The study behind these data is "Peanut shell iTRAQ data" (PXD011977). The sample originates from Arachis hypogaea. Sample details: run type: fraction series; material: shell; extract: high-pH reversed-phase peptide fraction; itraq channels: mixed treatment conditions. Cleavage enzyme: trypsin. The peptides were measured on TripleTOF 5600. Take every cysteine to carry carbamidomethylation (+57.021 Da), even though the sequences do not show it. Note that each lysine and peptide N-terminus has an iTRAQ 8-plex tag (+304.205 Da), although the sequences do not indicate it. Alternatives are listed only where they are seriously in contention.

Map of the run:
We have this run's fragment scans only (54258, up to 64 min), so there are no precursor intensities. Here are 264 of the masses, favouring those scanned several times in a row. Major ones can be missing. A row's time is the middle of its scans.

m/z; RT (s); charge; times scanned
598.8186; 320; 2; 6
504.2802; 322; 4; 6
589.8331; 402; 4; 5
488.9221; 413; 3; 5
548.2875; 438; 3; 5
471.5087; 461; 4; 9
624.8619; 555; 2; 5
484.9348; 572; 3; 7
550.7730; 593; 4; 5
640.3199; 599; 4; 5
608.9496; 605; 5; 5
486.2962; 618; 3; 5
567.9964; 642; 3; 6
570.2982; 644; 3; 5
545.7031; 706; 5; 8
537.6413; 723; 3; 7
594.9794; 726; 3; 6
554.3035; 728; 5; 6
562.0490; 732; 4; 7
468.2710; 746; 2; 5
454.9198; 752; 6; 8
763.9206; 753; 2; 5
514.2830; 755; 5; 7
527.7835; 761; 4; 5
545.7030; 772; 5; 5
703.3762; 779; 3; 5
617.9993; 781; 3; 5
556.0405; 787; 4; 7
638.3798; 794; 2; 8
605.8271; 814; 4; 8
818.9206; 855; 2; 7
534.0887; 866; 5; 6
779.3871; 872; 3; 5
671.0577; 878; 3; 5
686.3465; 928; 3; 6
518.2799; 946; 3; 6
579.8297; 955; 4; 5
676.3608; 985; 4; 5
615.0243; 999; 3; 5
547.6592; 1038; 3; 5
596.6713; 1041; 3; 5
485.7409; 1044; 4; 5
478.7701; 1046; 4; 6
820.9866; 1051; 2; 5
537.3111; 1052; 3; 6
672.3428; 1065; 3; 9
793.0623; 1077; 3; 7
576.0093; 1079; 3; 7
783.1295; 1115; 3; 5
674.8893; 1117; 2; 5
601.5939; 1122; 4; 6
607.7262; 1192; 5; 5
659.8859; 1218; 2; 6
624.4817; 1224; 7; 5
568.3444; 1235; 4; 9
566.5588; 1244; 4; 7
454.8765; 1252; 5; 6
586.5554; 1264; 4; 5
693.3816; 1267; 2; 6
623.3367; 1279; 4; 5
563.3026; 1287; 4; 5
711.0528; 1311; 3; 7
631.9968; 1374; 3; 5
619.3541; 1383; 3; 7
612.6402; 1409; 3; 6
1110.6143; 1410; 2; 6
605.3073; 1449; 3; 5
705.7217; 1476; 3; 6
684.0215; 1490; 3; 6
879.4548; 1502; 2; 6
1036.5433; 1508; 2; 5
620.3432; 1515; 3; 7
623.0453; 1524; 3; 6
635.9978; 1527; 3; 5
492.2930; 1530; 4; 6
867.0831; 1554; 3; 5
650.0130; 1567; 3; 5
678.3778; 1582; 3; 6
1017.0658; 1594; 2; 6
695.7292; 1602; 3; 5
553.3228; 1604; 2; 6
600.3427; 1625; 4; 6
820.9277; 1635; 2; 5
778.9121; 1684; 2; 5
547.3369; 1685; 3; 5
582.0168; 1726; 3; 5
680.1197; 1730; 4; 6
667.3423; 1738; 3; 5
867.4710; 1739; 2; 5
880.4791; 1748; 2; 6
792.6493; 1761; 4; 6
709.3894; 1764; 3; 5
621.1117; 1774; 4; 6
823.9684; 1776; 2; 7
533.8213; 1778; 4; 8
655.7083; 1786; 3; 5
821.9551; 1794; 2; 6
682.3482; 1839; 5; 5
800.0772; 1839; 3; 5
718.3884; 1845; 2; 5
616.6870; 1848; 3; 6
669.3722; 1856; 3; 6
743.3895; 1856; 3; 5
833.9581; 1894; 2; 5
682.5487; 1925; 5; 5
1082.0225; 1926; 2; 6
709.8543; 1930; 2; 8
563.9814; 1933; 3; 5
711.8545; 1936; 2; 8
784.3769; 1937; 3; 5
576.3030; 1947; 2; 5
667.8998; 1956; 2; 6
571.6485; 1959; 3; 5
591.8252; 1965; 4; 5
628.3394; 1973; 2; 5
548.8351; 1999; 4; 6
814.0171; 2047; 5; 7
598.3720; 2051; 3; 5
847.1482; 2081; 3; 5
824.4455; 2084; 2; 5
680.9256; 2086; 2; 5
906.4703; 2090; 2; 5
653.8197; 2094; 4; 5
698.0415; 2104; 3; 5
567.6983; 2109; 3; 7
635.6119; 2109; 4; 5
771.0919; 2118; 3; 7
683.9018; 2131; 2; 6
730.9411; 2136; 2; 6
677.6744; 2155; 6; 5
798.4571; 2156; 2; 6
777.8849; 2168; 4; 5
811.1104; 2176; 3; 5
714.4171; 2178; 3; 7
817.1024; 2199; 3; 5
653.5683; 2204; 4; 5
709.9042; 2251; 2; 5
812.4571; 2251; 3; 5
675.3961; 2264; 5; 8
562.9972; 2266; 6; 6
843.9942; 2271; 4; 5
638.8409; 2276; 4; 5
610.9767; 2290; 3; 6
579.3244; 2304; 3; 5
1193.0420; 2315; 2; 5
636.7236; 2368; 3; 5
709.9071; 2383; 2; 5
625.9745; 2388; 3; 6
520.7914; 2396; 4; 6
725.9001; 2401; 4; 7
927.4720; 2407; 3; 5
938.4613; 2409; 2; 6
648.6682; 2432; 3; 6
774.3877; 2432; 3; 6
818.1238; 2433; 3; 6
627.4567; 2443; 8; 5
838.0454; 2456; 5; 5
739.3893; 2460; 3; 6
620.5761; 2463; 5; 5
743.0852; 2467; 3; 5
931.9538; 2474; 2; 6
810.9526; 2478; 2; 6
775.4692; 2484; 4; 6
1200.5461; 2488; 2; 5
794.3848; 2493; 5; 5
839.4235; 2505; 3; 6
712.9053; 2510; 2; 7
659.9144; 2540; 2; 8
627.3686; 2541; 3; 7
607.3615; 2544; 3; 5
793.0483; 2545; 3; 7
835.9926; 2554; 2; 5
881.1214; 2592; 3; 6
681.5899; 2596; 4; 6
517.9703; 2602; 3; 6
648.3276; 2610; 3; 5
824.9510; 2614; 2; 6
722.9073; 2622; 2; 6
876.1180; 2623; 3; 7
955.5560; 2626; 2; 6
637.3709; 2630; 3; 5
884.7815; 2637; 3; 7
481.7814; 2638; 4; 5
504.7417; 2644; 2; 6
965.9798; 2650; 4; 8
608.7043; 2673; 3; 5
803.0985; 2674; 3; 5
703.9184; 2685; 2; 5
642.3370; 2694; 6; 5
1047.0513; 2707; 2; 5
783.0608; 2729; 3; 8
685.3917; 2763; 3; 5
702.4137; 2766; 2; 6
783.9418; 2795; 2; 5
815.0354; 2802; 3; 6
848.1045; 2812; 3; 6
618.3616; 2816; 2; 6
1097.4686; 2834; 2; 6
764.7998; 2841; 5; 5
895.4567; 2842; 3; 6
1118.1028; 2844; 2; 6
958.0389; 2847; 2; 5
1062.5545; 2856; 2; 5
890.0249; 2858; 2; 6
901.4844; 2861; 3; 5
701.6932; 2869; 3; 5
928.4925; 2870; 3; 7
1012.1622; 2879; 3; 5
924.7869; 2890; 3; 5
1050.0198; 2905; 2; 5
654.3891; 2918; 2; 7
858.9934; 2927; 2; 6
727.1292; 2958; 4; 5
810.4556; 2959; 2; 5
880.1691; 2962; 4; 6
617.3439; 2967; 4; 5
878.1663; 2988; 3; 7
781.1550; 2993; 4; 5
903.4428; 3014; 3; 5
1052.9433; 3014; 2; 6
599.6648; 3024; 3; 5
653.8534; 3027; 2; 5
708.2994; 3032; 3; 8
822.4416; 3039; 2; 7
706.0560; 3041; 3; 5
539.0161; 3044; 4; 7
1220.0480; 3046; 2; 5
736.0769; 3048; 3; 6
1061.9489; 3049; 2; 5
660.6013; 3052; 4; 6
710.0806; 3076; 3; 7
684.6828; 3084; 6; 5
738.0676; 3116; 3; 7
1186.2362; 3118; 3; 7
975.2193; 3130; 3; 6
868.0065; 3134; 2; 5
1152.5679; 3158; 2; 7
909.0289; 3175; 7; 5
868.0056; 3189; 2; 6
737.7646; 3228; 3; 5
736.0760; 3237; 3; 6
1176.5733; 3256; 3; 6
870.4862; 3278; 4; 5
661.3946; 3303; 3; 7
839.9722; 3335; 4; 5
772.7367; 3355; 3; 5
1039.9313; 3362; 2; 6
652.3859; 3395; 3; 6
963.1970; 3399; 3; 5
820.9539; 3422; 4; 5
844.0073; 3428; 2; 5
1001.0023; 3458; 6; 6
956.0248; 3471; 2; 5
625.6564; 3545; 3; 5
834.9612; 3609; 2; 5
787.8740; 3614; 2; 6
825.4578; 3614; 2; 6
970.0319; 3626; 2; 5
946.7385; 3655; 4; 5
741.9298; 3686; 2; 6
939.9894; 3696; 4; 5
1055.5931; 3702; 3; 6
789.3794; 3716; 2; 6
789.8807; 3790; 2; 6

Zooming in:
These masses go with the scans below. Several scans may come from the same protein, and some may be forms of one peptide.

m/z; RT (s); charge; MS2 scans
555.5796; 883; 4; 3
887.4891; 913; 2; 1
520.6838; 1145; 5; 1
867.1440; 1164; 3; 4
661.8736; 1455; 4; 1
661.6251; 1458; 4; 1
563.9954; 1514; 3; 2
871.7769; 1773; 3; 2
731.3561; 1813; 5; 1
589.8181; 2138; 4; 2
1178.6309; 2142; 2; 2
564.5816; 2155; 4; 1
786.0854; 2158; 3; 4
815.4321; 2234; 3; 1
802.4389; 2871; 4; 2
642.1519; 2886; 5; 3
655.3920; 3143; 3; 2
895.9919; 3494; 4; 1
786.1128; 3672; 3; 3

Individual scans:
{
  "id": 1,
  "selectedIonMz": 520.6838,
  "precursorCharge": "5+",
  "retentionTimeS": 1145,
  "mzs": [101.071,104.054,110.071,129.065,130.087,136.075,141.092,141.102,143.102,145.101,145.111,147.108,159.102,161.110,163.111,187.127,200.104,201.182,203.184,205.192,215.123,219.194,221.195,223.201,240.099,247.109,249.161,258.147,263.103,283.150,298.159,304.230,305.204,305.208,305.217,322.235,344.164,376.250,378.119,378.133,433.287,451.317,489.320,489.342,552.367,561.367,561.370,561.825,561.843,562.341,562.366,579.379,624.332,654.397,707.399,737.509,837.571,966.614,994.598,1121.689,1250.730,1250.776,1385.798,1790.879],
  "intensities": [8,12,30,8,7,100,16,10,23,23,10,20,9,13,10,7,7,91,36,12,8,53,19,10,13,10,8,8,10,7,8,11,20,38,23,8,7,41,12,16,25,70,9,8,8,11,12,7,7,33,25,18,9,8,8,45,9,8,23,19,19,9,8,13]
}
ID: KQEQQYFDDMVQK - 99%
Protein: T-complex protein 1 subunit epsilon (Ahy_B10g101769, A0A444X0C6)
Labelled peaks: 451.317 [y1], 579.379 [y2], 737.509 [b1], 433.287 [b2^2+], 994.598 [b3], 561.843 [b4^2+], 1250.730 [b5], 707.399 [b6^2+], 561.367 [y2-H2O], 562.341 [y2-NH3], 837.571 [a2], 966.614 [a3], 101.071 [immonium Q], 104.054 [immonium M], 136.075 [immonium Y]

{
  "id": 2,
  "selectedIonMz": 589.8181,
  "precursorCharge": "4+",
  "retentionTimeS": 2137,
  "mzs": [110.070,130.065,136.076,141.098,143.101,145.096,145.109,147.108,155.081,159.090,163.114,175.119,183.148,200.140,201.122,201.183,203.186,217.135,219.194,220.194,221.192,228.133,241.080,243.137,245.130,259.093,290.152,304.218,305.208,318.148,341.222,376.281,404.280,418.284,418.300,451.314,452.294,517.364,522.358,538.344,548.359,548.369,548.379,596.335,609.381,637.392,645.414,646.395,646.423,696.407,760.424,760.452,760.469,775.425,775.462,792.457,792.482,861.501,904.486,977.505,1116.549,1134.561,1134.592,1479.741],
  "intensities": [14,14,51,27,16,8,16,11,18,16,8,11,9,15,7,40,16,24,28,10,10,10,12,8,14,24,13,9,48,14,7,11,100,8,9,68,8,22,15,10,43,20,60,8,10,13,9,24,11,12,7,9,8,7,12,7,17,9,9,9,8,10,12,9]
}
ID: VLEEEDDPGYLPFPK - 99%
Protein: AAA+ ATPase domain-containing protein (Ahy_B03g064520, A0A444ZZQ0)
Labelled peaks: 451.314 [y1], 548.369 [y2], 792.482 [y4], 404.280 [b1], 517.364 [b2], 775.462 [b4], 904.486 [b5], 1134.561 [b7], 1116.549 [b7-H2O], 376.281 [a1], 136.076 [immonium Y]

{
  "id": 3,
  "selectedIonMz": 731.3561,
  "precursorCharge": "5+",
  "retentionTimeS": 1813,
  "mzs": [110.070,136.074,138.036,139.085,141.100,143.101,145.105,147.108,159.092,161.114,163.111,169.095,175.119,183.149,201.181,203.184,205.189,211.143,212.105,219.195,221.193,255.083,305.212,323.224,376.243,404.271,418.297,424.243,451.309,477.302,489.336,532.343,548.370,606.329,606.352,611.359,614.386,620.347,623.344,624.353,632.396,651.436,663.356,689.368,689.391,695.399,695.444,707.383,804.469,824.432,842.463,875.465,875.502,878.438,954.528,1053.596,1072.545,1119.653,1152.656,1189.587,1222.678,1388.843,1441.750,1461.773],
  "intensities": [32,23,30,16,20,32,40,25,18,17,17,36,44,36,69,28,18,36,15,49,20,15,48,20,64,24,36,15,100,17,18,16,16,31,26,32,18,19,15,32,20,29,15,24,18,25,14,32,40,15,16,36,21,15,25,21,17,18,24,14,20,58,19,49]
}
ID: ATETPALPLVNVNHEDDDESEDDFAQLAHR - 90%
Protein: TOM1-like protein (Ahy_A07g033859, A0A445CAC1)
Labelled peaks: 175.119 [y1], 624.353 [y5], 695.399 [y6], 842.463 [y7], 376.243 [b1], 477.302 [b2], 606.329 [b3], 707.383 [b4], 875.465 [b6], 689.368 [b4-H2O], 110.070 [immonium H], 305.212 [intact tag]

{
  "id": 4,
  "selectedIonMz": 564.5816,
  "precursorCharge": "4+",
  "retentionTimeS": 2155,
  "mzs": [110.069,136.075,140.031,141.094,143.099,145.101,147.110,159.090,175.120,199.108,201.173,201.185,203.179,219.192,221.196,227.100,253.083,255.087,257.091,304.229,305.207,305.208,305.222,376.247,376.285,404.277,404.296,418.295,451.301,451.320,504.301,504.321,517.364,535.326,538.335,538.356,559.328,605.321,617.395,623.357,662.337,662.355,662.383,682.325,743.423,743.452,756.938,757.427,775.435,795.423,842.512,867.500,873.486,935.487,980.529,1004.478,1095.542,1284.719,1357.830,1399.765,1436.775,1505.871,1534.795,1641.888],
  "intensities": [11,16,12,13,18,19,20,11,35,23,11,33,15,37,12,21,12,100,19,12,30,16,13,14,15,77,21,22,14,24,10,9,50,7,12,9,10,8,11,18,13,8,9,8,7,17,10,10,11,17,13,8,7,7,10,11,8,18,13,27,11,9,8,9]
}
ID: VLPELN[Deamidated]GKLTGMAFR - 98%
Protein: Glyceraldehyde-3-phosphate dehydrogenase (Ahy_B08g090770, A0A444Y0K0)
Labelled peaks: 175.120 [y1], 682.325 [y6], 795.423 [y7], 1284.719 [y9], 1399.765 [y10], 756.938 [y11^2+], 1641.888 [y12], 404.277 [b1], 517.364 [b2], 743.452 [b4], 376.285 [a1]

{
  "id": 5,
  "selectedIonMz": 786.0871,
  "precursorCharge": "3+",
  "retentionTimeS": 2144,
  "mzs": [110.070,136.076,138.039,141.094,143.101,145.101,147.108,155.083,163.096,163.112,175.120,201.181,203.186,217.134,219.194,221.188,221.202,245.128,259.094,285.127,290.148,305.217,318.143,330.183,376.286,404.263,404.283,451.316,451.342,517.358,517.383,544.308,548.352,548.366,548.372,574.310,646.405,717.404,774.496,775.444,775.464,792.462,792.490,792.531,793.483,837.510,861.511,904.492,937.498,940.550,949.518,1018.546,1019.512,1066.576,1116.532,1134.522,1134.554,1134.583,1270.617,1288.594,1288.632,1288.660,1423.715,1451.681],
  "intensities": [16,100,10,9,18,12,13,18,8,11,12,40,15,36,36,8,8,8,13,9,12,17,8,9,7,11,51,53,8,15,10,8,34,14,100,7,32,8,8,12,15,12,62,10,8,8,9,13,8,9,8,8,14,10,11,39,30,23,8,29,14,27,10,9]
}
Same neutral mass as scan 2, at another charge and at about the same time. Shared peaks include that scan's b1, b2, b5, b7, y1, y2 and y4.
ID: VLEEEDDPGYLPFPK - 99%
Protein: AAA+ ATPase domain-containing protein (Ahy_B03g064520, A0A444ZZQ0)
Labelled peaks: 451.316 [y1], 548.372 [y2], 792.490 [y4], 404.283 [b1], 517.358 [b2], 646.405 [b3], 775.444 [b4], 904.492 [b5], 1019.512 [b6], 1134.554 [b7], 1288.632 [b9], 1451.681 [b10], 775.464 [y4-NH3], 1116.532 [b7-H2O], 1270.617 [b9-H2O], 376.286 [a1], 155.083 [internal-PG], 217.134 [internal-PF-CO], 245.128 [internal-PF], 259.094 [internal-EE], 318.143 [internal-PGY], 136.076 [immonium Y]

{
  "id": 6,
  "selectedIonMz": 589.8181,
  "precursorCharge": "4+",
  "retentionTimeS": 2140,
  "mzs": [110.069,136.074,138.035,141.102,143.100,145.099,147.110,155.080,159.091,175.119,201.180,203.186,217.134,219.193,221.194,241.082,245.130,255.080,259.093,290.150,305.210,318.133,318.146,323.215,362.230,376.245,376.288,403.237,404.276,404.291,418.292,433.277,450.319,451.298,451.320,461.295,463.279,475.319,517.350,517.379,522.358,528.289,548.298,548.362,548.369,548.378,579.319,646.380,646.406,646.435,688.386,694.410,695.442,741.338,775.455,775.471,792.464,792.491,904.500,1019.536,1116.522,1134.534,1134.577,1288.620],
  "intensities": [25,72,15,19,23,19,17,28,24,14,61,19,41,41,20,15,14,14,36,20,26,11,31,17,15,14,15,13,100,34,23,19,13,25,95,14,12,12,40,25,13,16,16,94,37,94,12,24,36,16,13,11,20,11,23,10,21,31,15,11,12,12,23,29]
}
The same precursor as scan 2 and at about the same time. The peaks in common include that scan's b1, b4, b5, y1, y2 and y4.
ID: VLEEEDDPGYLPFPK - 99%
Protein: AAA+ ATPase domain-containing protein (Ahy_B03g064520, A0A444ZZQ0)
Labelled peaks: 451.320 [y1], 548.369 [y2], 695.442 [y3], 792.491 [y4], 404.276 [b1], 646.406 [b3], 775.455 [b4], 904.500 [b5], 1019.536 [b6], 1134.534 [b7], 1288.620 [b9], 775.471 [y4-NH3], 1116.522 [b7-H2O], 376.288 [a1], 318.146 [internal-PGY], 136.074 [immonium Y], 305.210 [intact tag]

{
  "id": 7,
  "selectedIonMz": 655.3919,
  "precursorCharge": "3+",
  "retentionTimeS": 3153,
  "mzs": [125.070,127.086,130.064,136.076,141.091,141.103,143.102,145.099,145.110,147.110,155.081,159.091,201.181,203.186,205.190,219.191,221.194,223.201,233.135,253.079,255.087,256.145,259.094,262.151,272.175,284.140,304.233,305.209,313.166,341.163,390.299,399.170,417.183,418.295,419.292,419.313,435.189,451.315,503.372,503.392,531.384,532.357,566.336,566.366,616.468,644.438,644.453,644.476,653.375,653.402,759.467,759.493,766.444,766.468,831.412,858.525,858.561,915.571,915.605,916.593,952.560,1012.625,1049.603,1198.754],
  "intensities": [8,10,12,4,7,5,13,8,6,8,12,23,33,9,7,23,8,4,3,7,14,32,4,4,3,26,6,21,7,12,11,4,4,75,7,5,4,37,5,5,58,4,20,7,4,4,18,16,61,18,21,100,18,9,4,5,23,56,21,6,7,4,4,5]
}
ID: LLLDVGPWLSDK - 99%
Protein: ATP-dependent 6-phosphofructokinase (PFK, A0A445BGX7)
Labelled peaks: 451.315 [y1], 566.336 [y2], 653.375 [y3], 766.468 [y4], 1049.603 [y6], 418.295 [b1], 531.384 [b2], 644.476 [b3], 759.493 [b4], 858.561 [b5], 915.571 [b6], 1012.625 [b7], 390.299 [a1], 503.392 [a2], 616.468 [a3], 127.086 [internal-GP-CO], 155.081 [internal-GP], 256.145 [internal-PW-CO], 284.140 [internal-PW], 341.163 [internal-GPW], 159.091 [immonium W], 305.209 [intact tag]

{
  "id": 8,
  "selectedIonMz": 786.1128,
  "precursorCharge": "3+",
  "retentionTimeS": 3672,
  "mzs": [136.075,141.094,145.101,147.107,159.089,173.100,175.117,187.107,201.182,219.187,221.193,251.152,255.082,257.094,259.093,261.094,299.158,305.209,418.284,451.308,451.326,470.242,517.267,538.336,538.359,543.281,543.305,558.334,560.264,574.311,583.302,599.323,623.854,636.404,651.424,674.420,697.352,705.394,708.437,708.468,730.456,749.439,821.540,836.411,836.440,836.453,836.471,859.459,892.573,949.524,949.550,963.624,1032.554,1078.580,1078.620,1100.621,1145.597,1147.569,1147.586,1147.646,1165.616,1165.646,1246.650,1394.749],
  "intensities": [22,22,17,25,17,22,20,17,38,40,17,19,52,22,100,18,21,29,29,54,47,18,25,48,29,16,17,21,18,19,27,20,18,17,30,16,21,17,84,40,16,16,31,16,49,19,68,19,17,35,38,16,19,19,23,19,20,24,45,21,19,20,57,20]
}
ID: VTAEMLESVEAALGLSK - 99%
Protein: Amine oxidase domain-containing protein (Ahy_B06g081234, A0A444YKG4)
Labelled peaks: 451.326 [y1], 538.359 [y2], 651.424 [y3], 708.468 [y4], 821.540 [y5], 892.573 [y6], 963.624 [y7], 705.394 [b4], 836.453 [b5], 949.524 [b6], 1078.580 [b7], 1165.616 [b8], 1147.586 [b8-H2O], 1246.650 [b9-H2O]

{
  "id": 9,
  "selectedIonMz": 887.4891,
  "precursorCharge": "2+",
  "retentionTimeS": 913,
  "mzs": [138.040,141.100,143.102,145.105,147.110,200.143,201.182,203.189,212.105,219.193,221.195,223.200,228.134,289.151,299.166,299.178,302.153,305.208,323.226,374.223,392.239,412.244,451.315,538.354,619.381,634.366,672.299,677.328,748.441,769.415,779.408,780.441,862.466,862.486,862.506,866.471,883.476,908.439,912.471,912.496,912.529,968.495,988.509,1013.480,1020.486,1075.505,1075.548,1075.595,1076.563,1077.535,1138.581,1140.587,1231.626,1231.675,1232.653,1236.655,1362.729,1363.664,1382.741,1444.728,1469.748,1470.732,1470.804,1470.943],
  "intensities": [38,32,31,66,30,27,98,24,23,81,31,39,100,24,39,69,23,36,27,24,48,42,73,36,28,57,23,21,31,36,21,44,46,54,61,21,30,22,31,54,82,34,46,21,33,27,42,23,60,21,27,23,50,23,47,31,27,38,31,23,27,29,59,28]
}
ID: SIEIDPNYSK - 98%
Protein: Uncharacterized protein (Ahy_A07g036308, A0A445CFT0)
Labelled peaks: 451.315 [y1], 538.354 [y2], 912.496 [y5], 1382.741 [y9], 392.239 [b1], 634.366 [b3], 862.486 [b5], 1236.655 [b8]

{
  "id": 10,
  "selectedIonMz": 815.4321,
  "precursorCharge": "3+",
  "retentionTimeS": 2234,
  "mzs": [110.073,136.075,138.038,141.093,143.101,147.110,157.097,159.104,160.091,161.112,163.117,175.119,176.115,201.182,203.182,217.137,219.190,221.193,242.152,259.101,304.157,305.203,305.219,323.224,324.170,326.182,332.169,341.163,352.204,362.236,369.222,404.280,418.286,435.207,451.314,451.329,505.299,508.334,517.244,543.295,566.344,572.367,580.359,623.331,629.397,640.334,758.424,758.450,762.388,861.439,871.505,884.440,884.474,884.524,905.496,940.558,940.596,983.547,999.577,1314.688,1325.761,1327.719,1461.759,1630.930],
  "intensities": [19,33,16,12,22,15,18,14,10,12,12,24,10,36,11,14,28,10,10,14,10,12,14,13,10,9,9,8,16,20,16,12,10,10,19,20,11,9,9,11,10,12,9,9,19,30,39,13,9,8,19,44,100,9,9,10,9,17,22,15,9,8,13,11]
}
ID: GPIGELQSGGNFVPFPSSPPR - 99%
Protein: Amine oxidase domain-containing protein (Ahy_B06g081234, A0A444YKG4)
Labelled peaks: 175.119 [y1], 369.222 [y3], 543.295 [y5], 640.334 [y6], 884.474 [y8], 983.547 [y9], 362.236 [b1], 572.367 [b3], 629.397 [b4], 758.424 [b5], 871.505 [b6], 999.577 [b7], 1314.688 [b11], 1461.759 [b12], 352.204 [y3-NH3]

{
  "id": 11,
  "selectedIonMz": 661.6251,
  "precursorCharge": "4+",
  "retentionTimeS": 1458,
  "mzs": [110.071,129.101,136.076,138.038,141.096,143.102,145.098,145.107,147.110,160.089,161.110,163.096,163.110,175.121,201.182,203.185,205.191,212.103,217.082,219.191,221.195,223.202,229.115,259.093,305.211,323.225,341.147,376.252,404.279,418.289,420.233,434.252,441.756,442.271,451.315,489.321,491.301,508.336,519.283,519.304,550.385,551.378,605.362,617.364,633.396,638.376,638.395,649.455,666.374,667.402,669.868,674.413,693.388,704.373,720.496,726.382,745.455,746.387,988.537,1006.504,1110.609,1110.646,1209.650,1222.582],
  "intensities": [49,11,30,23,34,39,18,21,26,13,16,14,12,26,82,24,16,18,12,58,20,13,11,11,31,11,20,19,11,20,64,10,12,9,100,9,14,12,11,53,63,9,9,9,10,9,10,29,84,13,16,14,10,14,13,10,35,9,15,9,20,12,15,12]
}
ID: AINAAHVEVESVENGVGIVK - 99%
Protein: ATP-dependent 6-phosphofructokinase (PFK, A0A445BGX7)
Labelled peaks: 451.315 [y1], 550.385 [y2], 720.496 [y4], 376.252 [b1], 674.413 [b4], 745.455 [b5], 441.756 [b6^2+], 491.301 [b7^2+], 1110.609 [b8], 669.868 [b10^2+], 704.373 [b11-H2O^2+], 110.071 [immonium H], 305.211 [intact tag]

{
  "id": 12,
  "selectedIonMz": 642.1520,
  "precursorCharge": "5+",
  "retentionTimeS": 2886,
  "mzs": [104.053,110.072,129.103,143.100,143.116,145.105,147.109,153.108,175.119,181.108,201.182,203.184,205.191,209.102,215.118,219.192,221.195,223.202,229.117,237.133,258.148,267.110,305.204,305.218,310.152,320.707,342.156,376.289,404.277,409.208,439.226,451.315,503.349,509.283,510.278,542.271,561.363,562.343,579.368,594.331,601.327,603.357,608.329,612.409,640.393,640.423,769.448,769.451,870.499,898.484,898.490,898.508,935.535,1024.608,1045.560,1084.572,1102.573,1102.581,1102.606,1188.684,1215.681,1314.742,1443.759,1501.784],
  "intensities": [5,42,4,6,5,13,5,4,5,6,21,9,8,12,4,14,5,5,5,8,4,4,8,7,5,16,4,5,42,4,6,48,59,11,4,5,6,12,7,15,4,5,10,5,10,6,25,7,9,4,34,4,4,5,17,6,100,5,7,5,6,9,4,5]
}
ID: VVHEEFGIVEGLMTTVHATTATQK - 99%
Protein: Glyceraldehyde-3-phosphate dehydrogenase (Ahy_B08g090770, A0A444Y0K0)
Labelled peaks: 451.315 [y1], 579.368 [y2], 1024.608 [y7], 404.277 [b1], 503.349 [b2], 320.707 [b3^2+], 769.451 [b4], 898.490 [b5], 1045.560 [b6], 1102.581 [b7], 1215.681 [b8], 608.329 [b8^2+], 1314.742 [b9], 1443.759 [b10], 561.363 [y2-H2O], 562.343 [y2-NH3], 935.535 [y6-H2O], 1084.572 [b7-H2O], 376.289 [a1], 612.409 [a3], 870.499 [a5], 181.108 [internal-HA-CO], 209.102 [internal-HA], 229.117 [internal-VE], 237.133 [internal-VH], 267.110 [internal-HE], 310.152 [internal-HAT], 439.226 [internal-TTVH], 104.053 [immonium M], 110.072 [immonium H]

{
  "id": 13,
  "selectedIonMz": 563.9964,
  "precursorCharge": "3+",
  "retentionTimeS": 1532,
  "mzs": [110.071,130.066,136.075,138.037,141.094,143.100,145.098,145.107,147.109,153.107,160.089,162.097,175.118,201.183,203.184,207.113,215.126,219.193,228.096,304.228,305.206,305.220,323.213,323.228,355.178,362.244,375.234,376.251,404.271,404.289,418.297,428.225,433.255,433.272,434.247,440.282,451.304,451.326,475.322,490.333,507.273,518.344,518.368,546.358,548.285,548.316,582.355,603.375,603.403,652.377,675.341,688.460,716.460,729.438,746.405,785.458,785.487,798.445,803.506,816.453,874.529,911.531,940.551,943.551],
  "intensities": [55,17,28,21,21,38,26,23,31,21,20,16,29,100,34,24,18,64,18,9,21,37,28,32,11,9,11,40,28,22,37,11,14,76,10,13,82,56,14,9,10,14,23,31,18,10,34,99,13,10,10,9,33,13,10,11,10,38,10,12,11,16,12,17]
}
ID: AGIGLSASFMK - 99%
Protein: Glyceraldehyde-3-phosphate dehydrogenase (Ahy_B08g090770, A0A444Y0K0)
Labelled peaks: 451.326 [y1], 582.355 [y2], 729.438 [y3], 816.453 [y4], 376.251 [b1], 433.272 [b2], 546.358 [b3], 603.375 [b4], 716.460 [b5], 803.506 [b6], 874.529 [b7], 798.445 [y4-H2O], 785.487 [b6-H2O], 943.551 [b8-H2O], 518.368 [a3]

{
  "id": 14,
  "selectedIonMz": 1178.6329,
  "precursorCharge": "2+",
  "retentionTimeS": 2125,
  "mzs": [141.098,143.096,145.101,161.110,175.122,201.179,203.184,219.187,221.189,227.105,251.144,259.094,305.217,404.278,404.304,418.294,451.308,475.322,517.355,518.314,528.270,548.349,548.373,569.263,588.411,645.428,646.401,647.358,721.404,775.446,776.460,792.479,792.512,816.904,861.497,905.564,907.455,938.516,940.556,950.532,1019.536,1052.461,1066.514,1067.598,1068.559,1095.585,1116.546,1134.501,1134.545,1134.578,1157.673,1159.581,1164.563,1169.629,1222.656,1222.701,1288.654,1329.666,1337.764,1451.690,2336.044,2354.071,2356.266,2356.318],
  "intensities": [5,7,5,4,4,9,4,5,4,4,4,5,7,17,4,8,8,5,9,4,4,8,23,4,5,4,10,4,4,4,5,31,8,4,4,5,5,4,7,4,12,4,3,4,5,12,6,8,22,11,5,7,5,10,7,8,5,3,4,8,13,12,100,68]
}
The same neutral mass as scan 2, in a different charge state and at about the same time. Shared peaks include that scan's b1, b2, b4, b7, y1, y2 and y4.
ID: VLEEEDDPGYLPFPK - 99%
Protein: AAA+ ATPase domain-containing protein (Ahy_B03g064520, A0A444ZZQ0)
Labelled peaks: 451.308 [y1], 548.373 [y2], 792.479 [y4], 905.564 [y5], 1222.701 [y8], 1337.764 [y9], 404.278 [b1], 517.355 [b2], 646.401 [b3], 775.446 [b4], 1019.536 [b6], 1134.545 [b7], 1451.690 [b10], 1116.546 [b7-H2O], 1169.629 [prec-H2O^2+]

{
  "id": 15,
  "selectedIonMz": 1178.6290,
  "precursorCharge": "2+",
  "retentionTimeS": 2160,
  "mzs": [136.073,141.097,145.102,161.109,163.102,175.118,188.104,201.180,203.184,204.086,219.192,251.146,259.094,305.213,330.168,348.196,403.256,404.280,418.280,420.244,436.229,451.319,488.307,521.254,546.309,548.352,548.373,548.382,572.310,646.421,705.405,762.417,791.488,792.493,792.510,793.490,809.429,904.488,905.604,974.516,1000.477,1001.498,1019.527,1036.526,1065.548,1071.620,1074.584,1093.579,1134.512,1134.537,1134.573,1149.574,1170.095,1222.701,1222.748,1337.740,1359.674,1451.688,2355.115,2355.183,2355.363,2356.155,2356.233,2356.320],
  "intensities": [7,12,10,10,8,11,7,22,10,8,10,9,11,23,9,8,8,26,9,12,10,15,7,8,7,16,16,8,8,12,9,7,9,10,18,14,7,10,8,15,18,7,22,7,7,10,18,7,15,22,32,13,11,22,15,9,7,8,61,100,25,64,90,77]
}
The same neutral mass as scan 2, in a different charge state and at about the same time. Recurring here: scan 2's b1, b5, b7, y1, y2 and y4.
ID: VLEEEDDPGYLPFPK - 99%
Protein: AAA+ ATPase domain-containing protein (Ahy_B03g064520, A0A444ZZQ0)
Labelled peaks: 451.319 [y1], 548.373 [y2], 792.493 [y4], 1222.701 [y8], 1337.740 [y9], 404.280 [b1], 904.488 [b5], 1019.527 [b6], 1134.537 [b7], 1451.688 [b10], 1001.498 [b6-H2O], 136.073 [immonium Y], 305.213 [intact tag]

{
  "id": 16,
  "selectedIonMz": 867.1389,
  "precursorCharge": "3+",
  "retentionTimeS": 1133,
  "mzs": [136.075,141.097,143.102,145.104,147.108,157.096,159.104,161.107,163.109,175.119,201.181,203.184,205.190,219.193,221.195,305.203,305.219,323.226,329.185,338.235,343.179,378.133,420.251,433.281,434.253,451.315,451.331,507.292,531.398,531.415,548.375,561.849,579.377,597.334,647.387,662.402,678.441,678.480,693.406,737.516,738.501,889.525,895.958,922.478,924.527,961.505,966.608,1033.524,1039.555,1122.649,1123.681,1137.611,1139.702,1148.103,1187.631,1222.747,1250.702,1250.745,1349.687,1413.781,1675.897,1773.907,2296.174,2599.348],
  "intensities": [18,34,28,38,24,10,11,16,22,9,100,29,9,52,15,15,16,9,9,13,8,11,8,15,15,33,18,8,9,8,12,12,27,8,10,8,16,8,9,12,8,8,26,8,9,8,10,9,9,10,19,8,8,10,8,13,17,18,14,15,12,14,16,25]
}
The same neutral mass as scan 1, in a different charge state and at about the same time. Shared peaks include that scan's b1, b2^2+, b4^2+, b5, y1 and y2.
ID: KQEQQYFDDMVQK - 99%
Protein: T-complex protein 1 subunit epsilon (Ahy_B10g101769, A0A444X0C6)
Labelled peaks: 451.315 [y1], 579.377 [y2], 678.441 [y3], 924.527 [y5], 1039.555 [y6], 1349.687 [y8], 737.516 [b1], 433.281 [b2^2+], 561.849 [b4^2+], 1250.745 [b5], 1413.781 [b6], 1675.897 [b8], 895.958 [b9^2+], 1773.907 [b9-NH3], 966.608 [a3], 1222.747 [a5], 378.133 [internal-FDD], 136.075 [immonium Y]

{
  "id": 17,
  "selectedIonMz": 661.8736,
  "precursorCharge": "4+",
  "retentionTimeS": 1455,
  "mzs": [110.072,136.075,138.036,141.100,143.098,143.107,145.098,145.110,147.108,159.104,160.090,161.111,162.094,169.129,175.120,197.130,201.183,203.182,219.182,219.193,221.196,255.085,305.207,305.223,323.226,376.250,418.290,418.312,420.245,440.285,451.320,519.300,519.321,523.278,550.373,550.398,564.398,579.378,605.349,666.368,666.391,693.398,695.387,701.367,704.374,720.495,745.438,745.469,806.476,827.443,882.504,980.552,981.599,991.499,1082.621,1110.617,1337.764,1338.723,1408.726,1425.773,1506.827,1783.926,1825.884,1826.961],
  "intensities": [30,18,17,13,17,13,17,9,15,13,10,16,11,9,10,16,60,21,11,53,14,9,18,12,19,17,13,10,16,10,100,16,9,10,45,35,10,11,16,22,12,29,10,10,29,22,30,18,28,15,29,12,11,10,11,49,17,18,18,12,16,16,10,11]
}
Relative to scan 11, this peptide measures about 0.99 Da heavier. Shared peaks include scan 11's b1, b5, b8, y1 and y4.
ID: AINAAHVEVESVEN[Deamidated]GVGIVK - 85%; alternatively anything else - 15%
Protein: ATP-dependent 6-phosphofructokinase (PFK, A0A445BGX7)
Labelled peaks: 451.320 [y1], 720.495 [y4], 376.250 [b1], 745.438 [b5], 882.504 [b6], 1110.617 [b8], 605.349 [b9^2+], 1338.723 [b10], 1425.773 [b11], 827.443 [b13^2+], 991.499 [b17^2+], 1408.726 [b11-NH3], 704.374 [b11-H2O^2+], 1506.827 [b12-H2O], 1082.621 [a8], 110.072 [immonium H]

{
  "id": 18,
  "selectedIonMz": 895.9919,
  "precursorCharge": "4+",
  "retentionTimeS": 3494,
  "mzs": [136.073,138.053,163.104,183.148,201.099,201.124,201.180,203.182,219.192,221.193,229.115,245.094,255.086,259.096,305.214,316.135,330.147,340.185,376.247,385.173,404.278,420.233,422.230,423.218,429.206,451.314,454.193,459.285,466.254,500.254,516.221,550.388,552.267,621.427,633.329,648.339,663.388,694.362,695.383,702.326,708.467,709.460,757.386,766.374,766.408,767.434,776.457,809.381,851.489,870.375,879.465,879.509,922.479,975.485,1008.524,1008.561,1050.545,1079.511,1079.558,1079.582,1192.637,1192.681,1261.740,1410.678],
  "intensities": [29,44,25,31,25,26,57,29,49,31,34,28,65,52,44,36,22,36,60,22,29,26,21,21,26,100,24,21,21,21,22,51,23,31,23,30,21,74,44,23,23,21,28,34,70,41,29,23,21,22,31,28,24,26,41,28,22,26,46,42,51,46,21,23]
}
ID: AFGDALEAIPM[Oxidation]ALAENSGLQPIETLSAVK - 90%
Protein: T-complex protein 1 subunit epsilon (Ahy_B10g101769, A0A444X0C6)
Labelled peaks: 451.314 [y1], 550.388 [y2], 621.427 [y3], 708.467 [y4], 1261.740 [y9], 376.247 [b1], 766.408 [b5], 879.465 [b6], 1008.524 [b7], 1079.558 [b8], 1192.637 [b9], 851.489 [a6], 340.185 [internal-PIE], 500.254 [internal-PM[Oxidation]ALA]

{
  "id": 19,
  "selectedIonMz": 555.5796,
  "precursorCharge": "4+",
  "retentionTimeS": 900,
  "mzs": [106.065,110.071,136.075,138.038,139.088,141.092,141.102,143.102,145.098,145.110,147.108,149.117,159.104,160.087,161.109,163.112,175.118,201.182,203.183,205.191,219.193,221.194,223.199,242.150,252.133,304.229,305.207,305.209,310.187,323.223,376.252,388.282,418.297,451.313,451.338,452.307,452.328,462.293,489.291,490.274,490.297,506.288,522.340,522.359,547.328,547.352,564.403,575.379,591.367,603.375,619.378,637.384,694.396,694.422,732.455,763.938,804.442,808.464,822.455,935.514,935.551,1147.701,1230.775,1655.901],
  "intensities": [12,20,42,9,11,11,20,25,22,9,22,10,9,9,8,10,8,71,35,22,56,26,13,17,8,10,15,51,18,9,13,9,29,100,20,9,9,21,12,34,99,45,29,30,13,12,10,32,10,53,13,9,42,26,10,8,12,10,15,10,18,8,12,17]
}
ID: none found

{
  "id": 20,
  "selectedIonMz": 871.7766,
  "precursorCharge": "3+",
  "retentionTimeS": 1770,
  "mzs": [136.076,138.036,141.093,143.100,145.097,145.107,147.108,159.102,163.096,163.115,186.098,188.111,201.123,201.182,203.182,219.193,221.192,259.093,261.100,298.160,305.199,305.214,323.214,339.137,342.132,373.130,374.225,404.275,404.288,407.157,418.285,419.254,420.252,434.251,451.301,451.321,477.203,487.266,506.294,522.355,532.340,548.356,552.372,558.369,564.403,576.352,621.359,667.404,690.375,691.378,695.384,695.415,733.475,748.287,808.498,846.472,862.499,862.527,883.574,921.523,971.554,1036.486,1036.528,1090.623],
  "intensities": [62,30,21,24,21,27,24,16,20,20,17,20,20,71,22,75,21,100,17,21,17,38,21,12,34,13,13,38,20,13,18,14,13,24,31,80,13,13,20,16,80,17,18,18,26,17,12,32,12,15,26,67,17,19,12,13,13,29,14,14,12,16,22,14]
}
ID: VQYPEDYQDLSYEDLK - 90%
Protein: Importin N-terminal domain-containing protein (Ahy_A01g002072, A0A445EQ13)
Labelled peaks: 451.321 [y1], 564.403 [y2], 971.554 [y5], 404.275 [b1], 532.340 [b2], 695.415 [b3], 1036.528 [b6], 667.404 [a3], 342.132 [internal-PED], 407.157 [internal-DYQ], 136.076 [immonium Y], 305.214 [intact tag]

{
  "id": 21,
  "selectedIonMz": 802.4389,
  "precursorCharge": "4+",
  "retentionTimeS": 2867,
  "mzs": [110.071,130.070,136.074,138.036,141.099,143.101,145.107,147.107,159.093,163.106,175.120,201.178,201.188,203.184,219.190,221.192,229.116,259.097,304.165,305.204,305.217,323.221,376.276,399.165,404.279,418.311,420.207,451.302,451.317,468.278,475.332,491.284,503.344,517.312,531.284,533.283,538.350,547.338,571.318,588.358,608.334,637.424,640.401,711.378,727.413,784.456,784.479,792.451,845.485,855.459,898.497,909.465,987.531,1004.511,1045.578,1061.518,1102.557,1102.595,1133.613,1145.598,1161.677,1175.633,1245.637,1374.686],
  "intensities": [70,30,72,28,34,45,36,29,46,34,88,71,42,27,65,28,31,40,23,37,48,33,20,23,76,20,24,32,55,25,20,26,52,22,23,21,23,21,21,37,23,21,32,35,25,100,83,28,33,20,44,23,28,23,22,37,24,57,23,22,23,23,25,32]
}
The same neutral mass as scan 12, in a different charge state and at about the same time. Shared peaks include scan 12's b1, b2, b5, b6, b7, b8^2+ and y1.
ID: VVHEEFGIVEGLMTTVHATTATQK - 90%
Protein: Glyceraldehyde-3-phosphate dehydrogenase (Ahy_B08g090770, A0A444Y0K0)
Labelled peaks: 451.317 [y1], 404.279 [b1], 503.344 [b2], 640.401 [b3], 898.497 [b5], 1045.578 [b6], 1102.595 [b7], 608.334 [b8^2+], 468.278 [y6-H2O^2+], 987.531 [y16-H2O^2+], 110.071 [immonium H]

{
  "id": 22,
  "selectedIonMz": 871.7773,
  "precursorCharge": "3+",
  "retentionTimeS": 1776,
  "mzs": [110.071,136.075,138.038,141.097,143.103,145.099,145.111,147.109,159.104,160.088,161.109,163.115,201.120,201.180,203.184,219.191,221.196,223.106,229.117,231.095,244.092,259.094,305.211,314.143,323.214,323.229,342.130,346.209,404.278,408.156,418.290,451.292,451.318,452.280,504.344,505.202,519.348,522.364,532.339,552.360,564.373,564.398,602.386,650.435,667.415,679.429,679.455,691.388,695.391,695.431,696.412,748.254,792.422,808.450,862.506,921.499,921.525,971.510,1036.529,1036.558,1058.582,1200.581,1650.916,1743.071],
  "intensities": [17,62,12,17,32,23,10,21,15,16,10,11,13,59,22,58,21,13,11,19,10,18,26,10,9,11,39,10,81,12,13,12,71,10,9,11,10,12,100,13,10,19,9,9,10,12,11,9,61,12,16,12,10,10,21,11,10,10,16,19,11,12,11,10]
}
Same precursor as scan 20 and at about the same time. Shared peaks include that scan's b1, b2, b6, y1 and y2.
ID: VQYPEDYQDLSYEDLK - 99%
Protein: Importin N-terminal domain-containing protein (Ahy_A01g002072, A0A445EQ13)
Labelled peaks: 451.318 [y1], 564.398 [y2], 679.429 [y3], 1058.582 [y6], 404.278 [b1], 532.339 [b2], 695.391 [b3], 921.499 [b5], 1036.529 [b6], 504.344 [a2], 667.415 [a3], 342.130 [internal-PED], 136.075 [immonium Y], 305.211 [intact tag]

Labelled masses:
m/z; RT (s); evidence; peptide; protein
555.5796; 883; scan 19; unknown; -
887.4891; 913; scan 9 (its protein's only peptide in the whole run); SIEIDPNYSK; Uncharacterized protein (A0A445CFT0) (rests on one peptide)
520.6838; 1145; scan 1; KQEQQYFDDMVQK; T-complex protein 1 subunit epsilon (A0A444X0C6)
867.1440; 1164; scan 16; KQEQQYFDDMVQK; T-complex protein 1 subunit epsilon (A0A444X0C6)
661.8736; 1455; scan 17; AINAAHVEVESVEN[Deamidated]GVGIVK; PFK
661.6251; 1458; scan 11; AINAAHVEVESVENGVGIVK; PFK
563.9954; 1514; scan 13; AGIGLSASFMK; Glyceraldehyde-3-phosphate dehydrogenase (A0A444Y0K0)
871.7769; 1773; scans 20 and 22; VQYPEDYQDLSYEDLK; Importin N-terminal domain-containing protein (A0A445EQ13)
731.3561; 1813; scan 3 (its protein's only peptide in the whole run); ATETPALPLVNVNHEDDDESEDDFAQLAHR; TOM1-like protein (A0A445CAC1) (rests on one peptide)
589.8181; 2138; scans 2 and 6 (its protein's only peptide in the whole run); VLEEEDDPGYLPFPK; AAA+ ATPase domain-containing protein (A0A444ZZQ0) (rests on one peptide)
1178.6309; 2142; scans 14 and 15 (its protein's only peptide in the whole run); VLEEEDDPGYLPFPK; AAA+ ATPase domain-containing protein (A0A444ZZQ0) (rests on one peptide)
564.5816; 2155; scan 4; VLPELN[Deamidated]GKLTGMAFR; Glyceraldehyde-3-phosphate dehydrogenase (A0A444Y0K0)
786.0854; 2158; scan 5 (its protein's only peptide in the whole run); VLEEEDDPGYLPFPK; AAA+ ATPase domain-containing protein (A0A444ZZQ0) (rests on one peptide)
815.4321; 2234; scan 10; GPIGELQSGGNFVPFPSSPPR; Amine oxidase domain-containing protein (A0A444YKG4)
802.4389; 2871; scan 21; VVHEEFGIVEGLMTTVHATTATQK; Glyceraldehyde-3-phosphate dehydrogenase (A0A444Y0K0)
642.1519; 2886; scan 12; VVHEEFGIVEGLMTTVHATTATQK; Glyceraldehyde-3-phosphate dehydrogenase (A0A444Y0K0)
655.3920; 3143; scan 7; LLLDVGPWLSDK; PFK
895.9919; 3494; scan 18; AFGDALEAIPM[Oxidation]ALAENSGLQPIETLSAVK; T-complex protein 1 subunit epsilon (A0A444X0C6)
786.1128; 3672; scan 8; VTAEMLESVEAALGLSK; Amine oxidase domain-containing protein (A0A444YKG4)

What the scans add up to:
- Scans 1, 16 and 18: 2 peptides of T-complex protein 1 subunit epsilon (Ahy_B10g101769, A0A444X0C6). These scans cover residues 275-287 and 502-530 of its 591 residues.
- Scans 4, 12, 13 and 21: 3 peptides of Glyceraldehyde-3-phosphate dehydrogenase (Ahy_B08g090770, A0A444Y0K0). These scans cover residues 170-193, 227-241 and 306-316 of its 345 residues.
- Scans 7, 11 and 17: 2 peptides of ATP-dependent 6-phosphofructokinase (PFK, A0A445BGX7). These scans cover residues 285-304 and 395-406 of its 524 residues.
- Scans 8 and 10: 2 peptides of Amine oxidase domain-containing protein (Ahy_B06g081234, A0A444YKG4). These scans cover residues 151-171 and 338-354 of its 467 residues.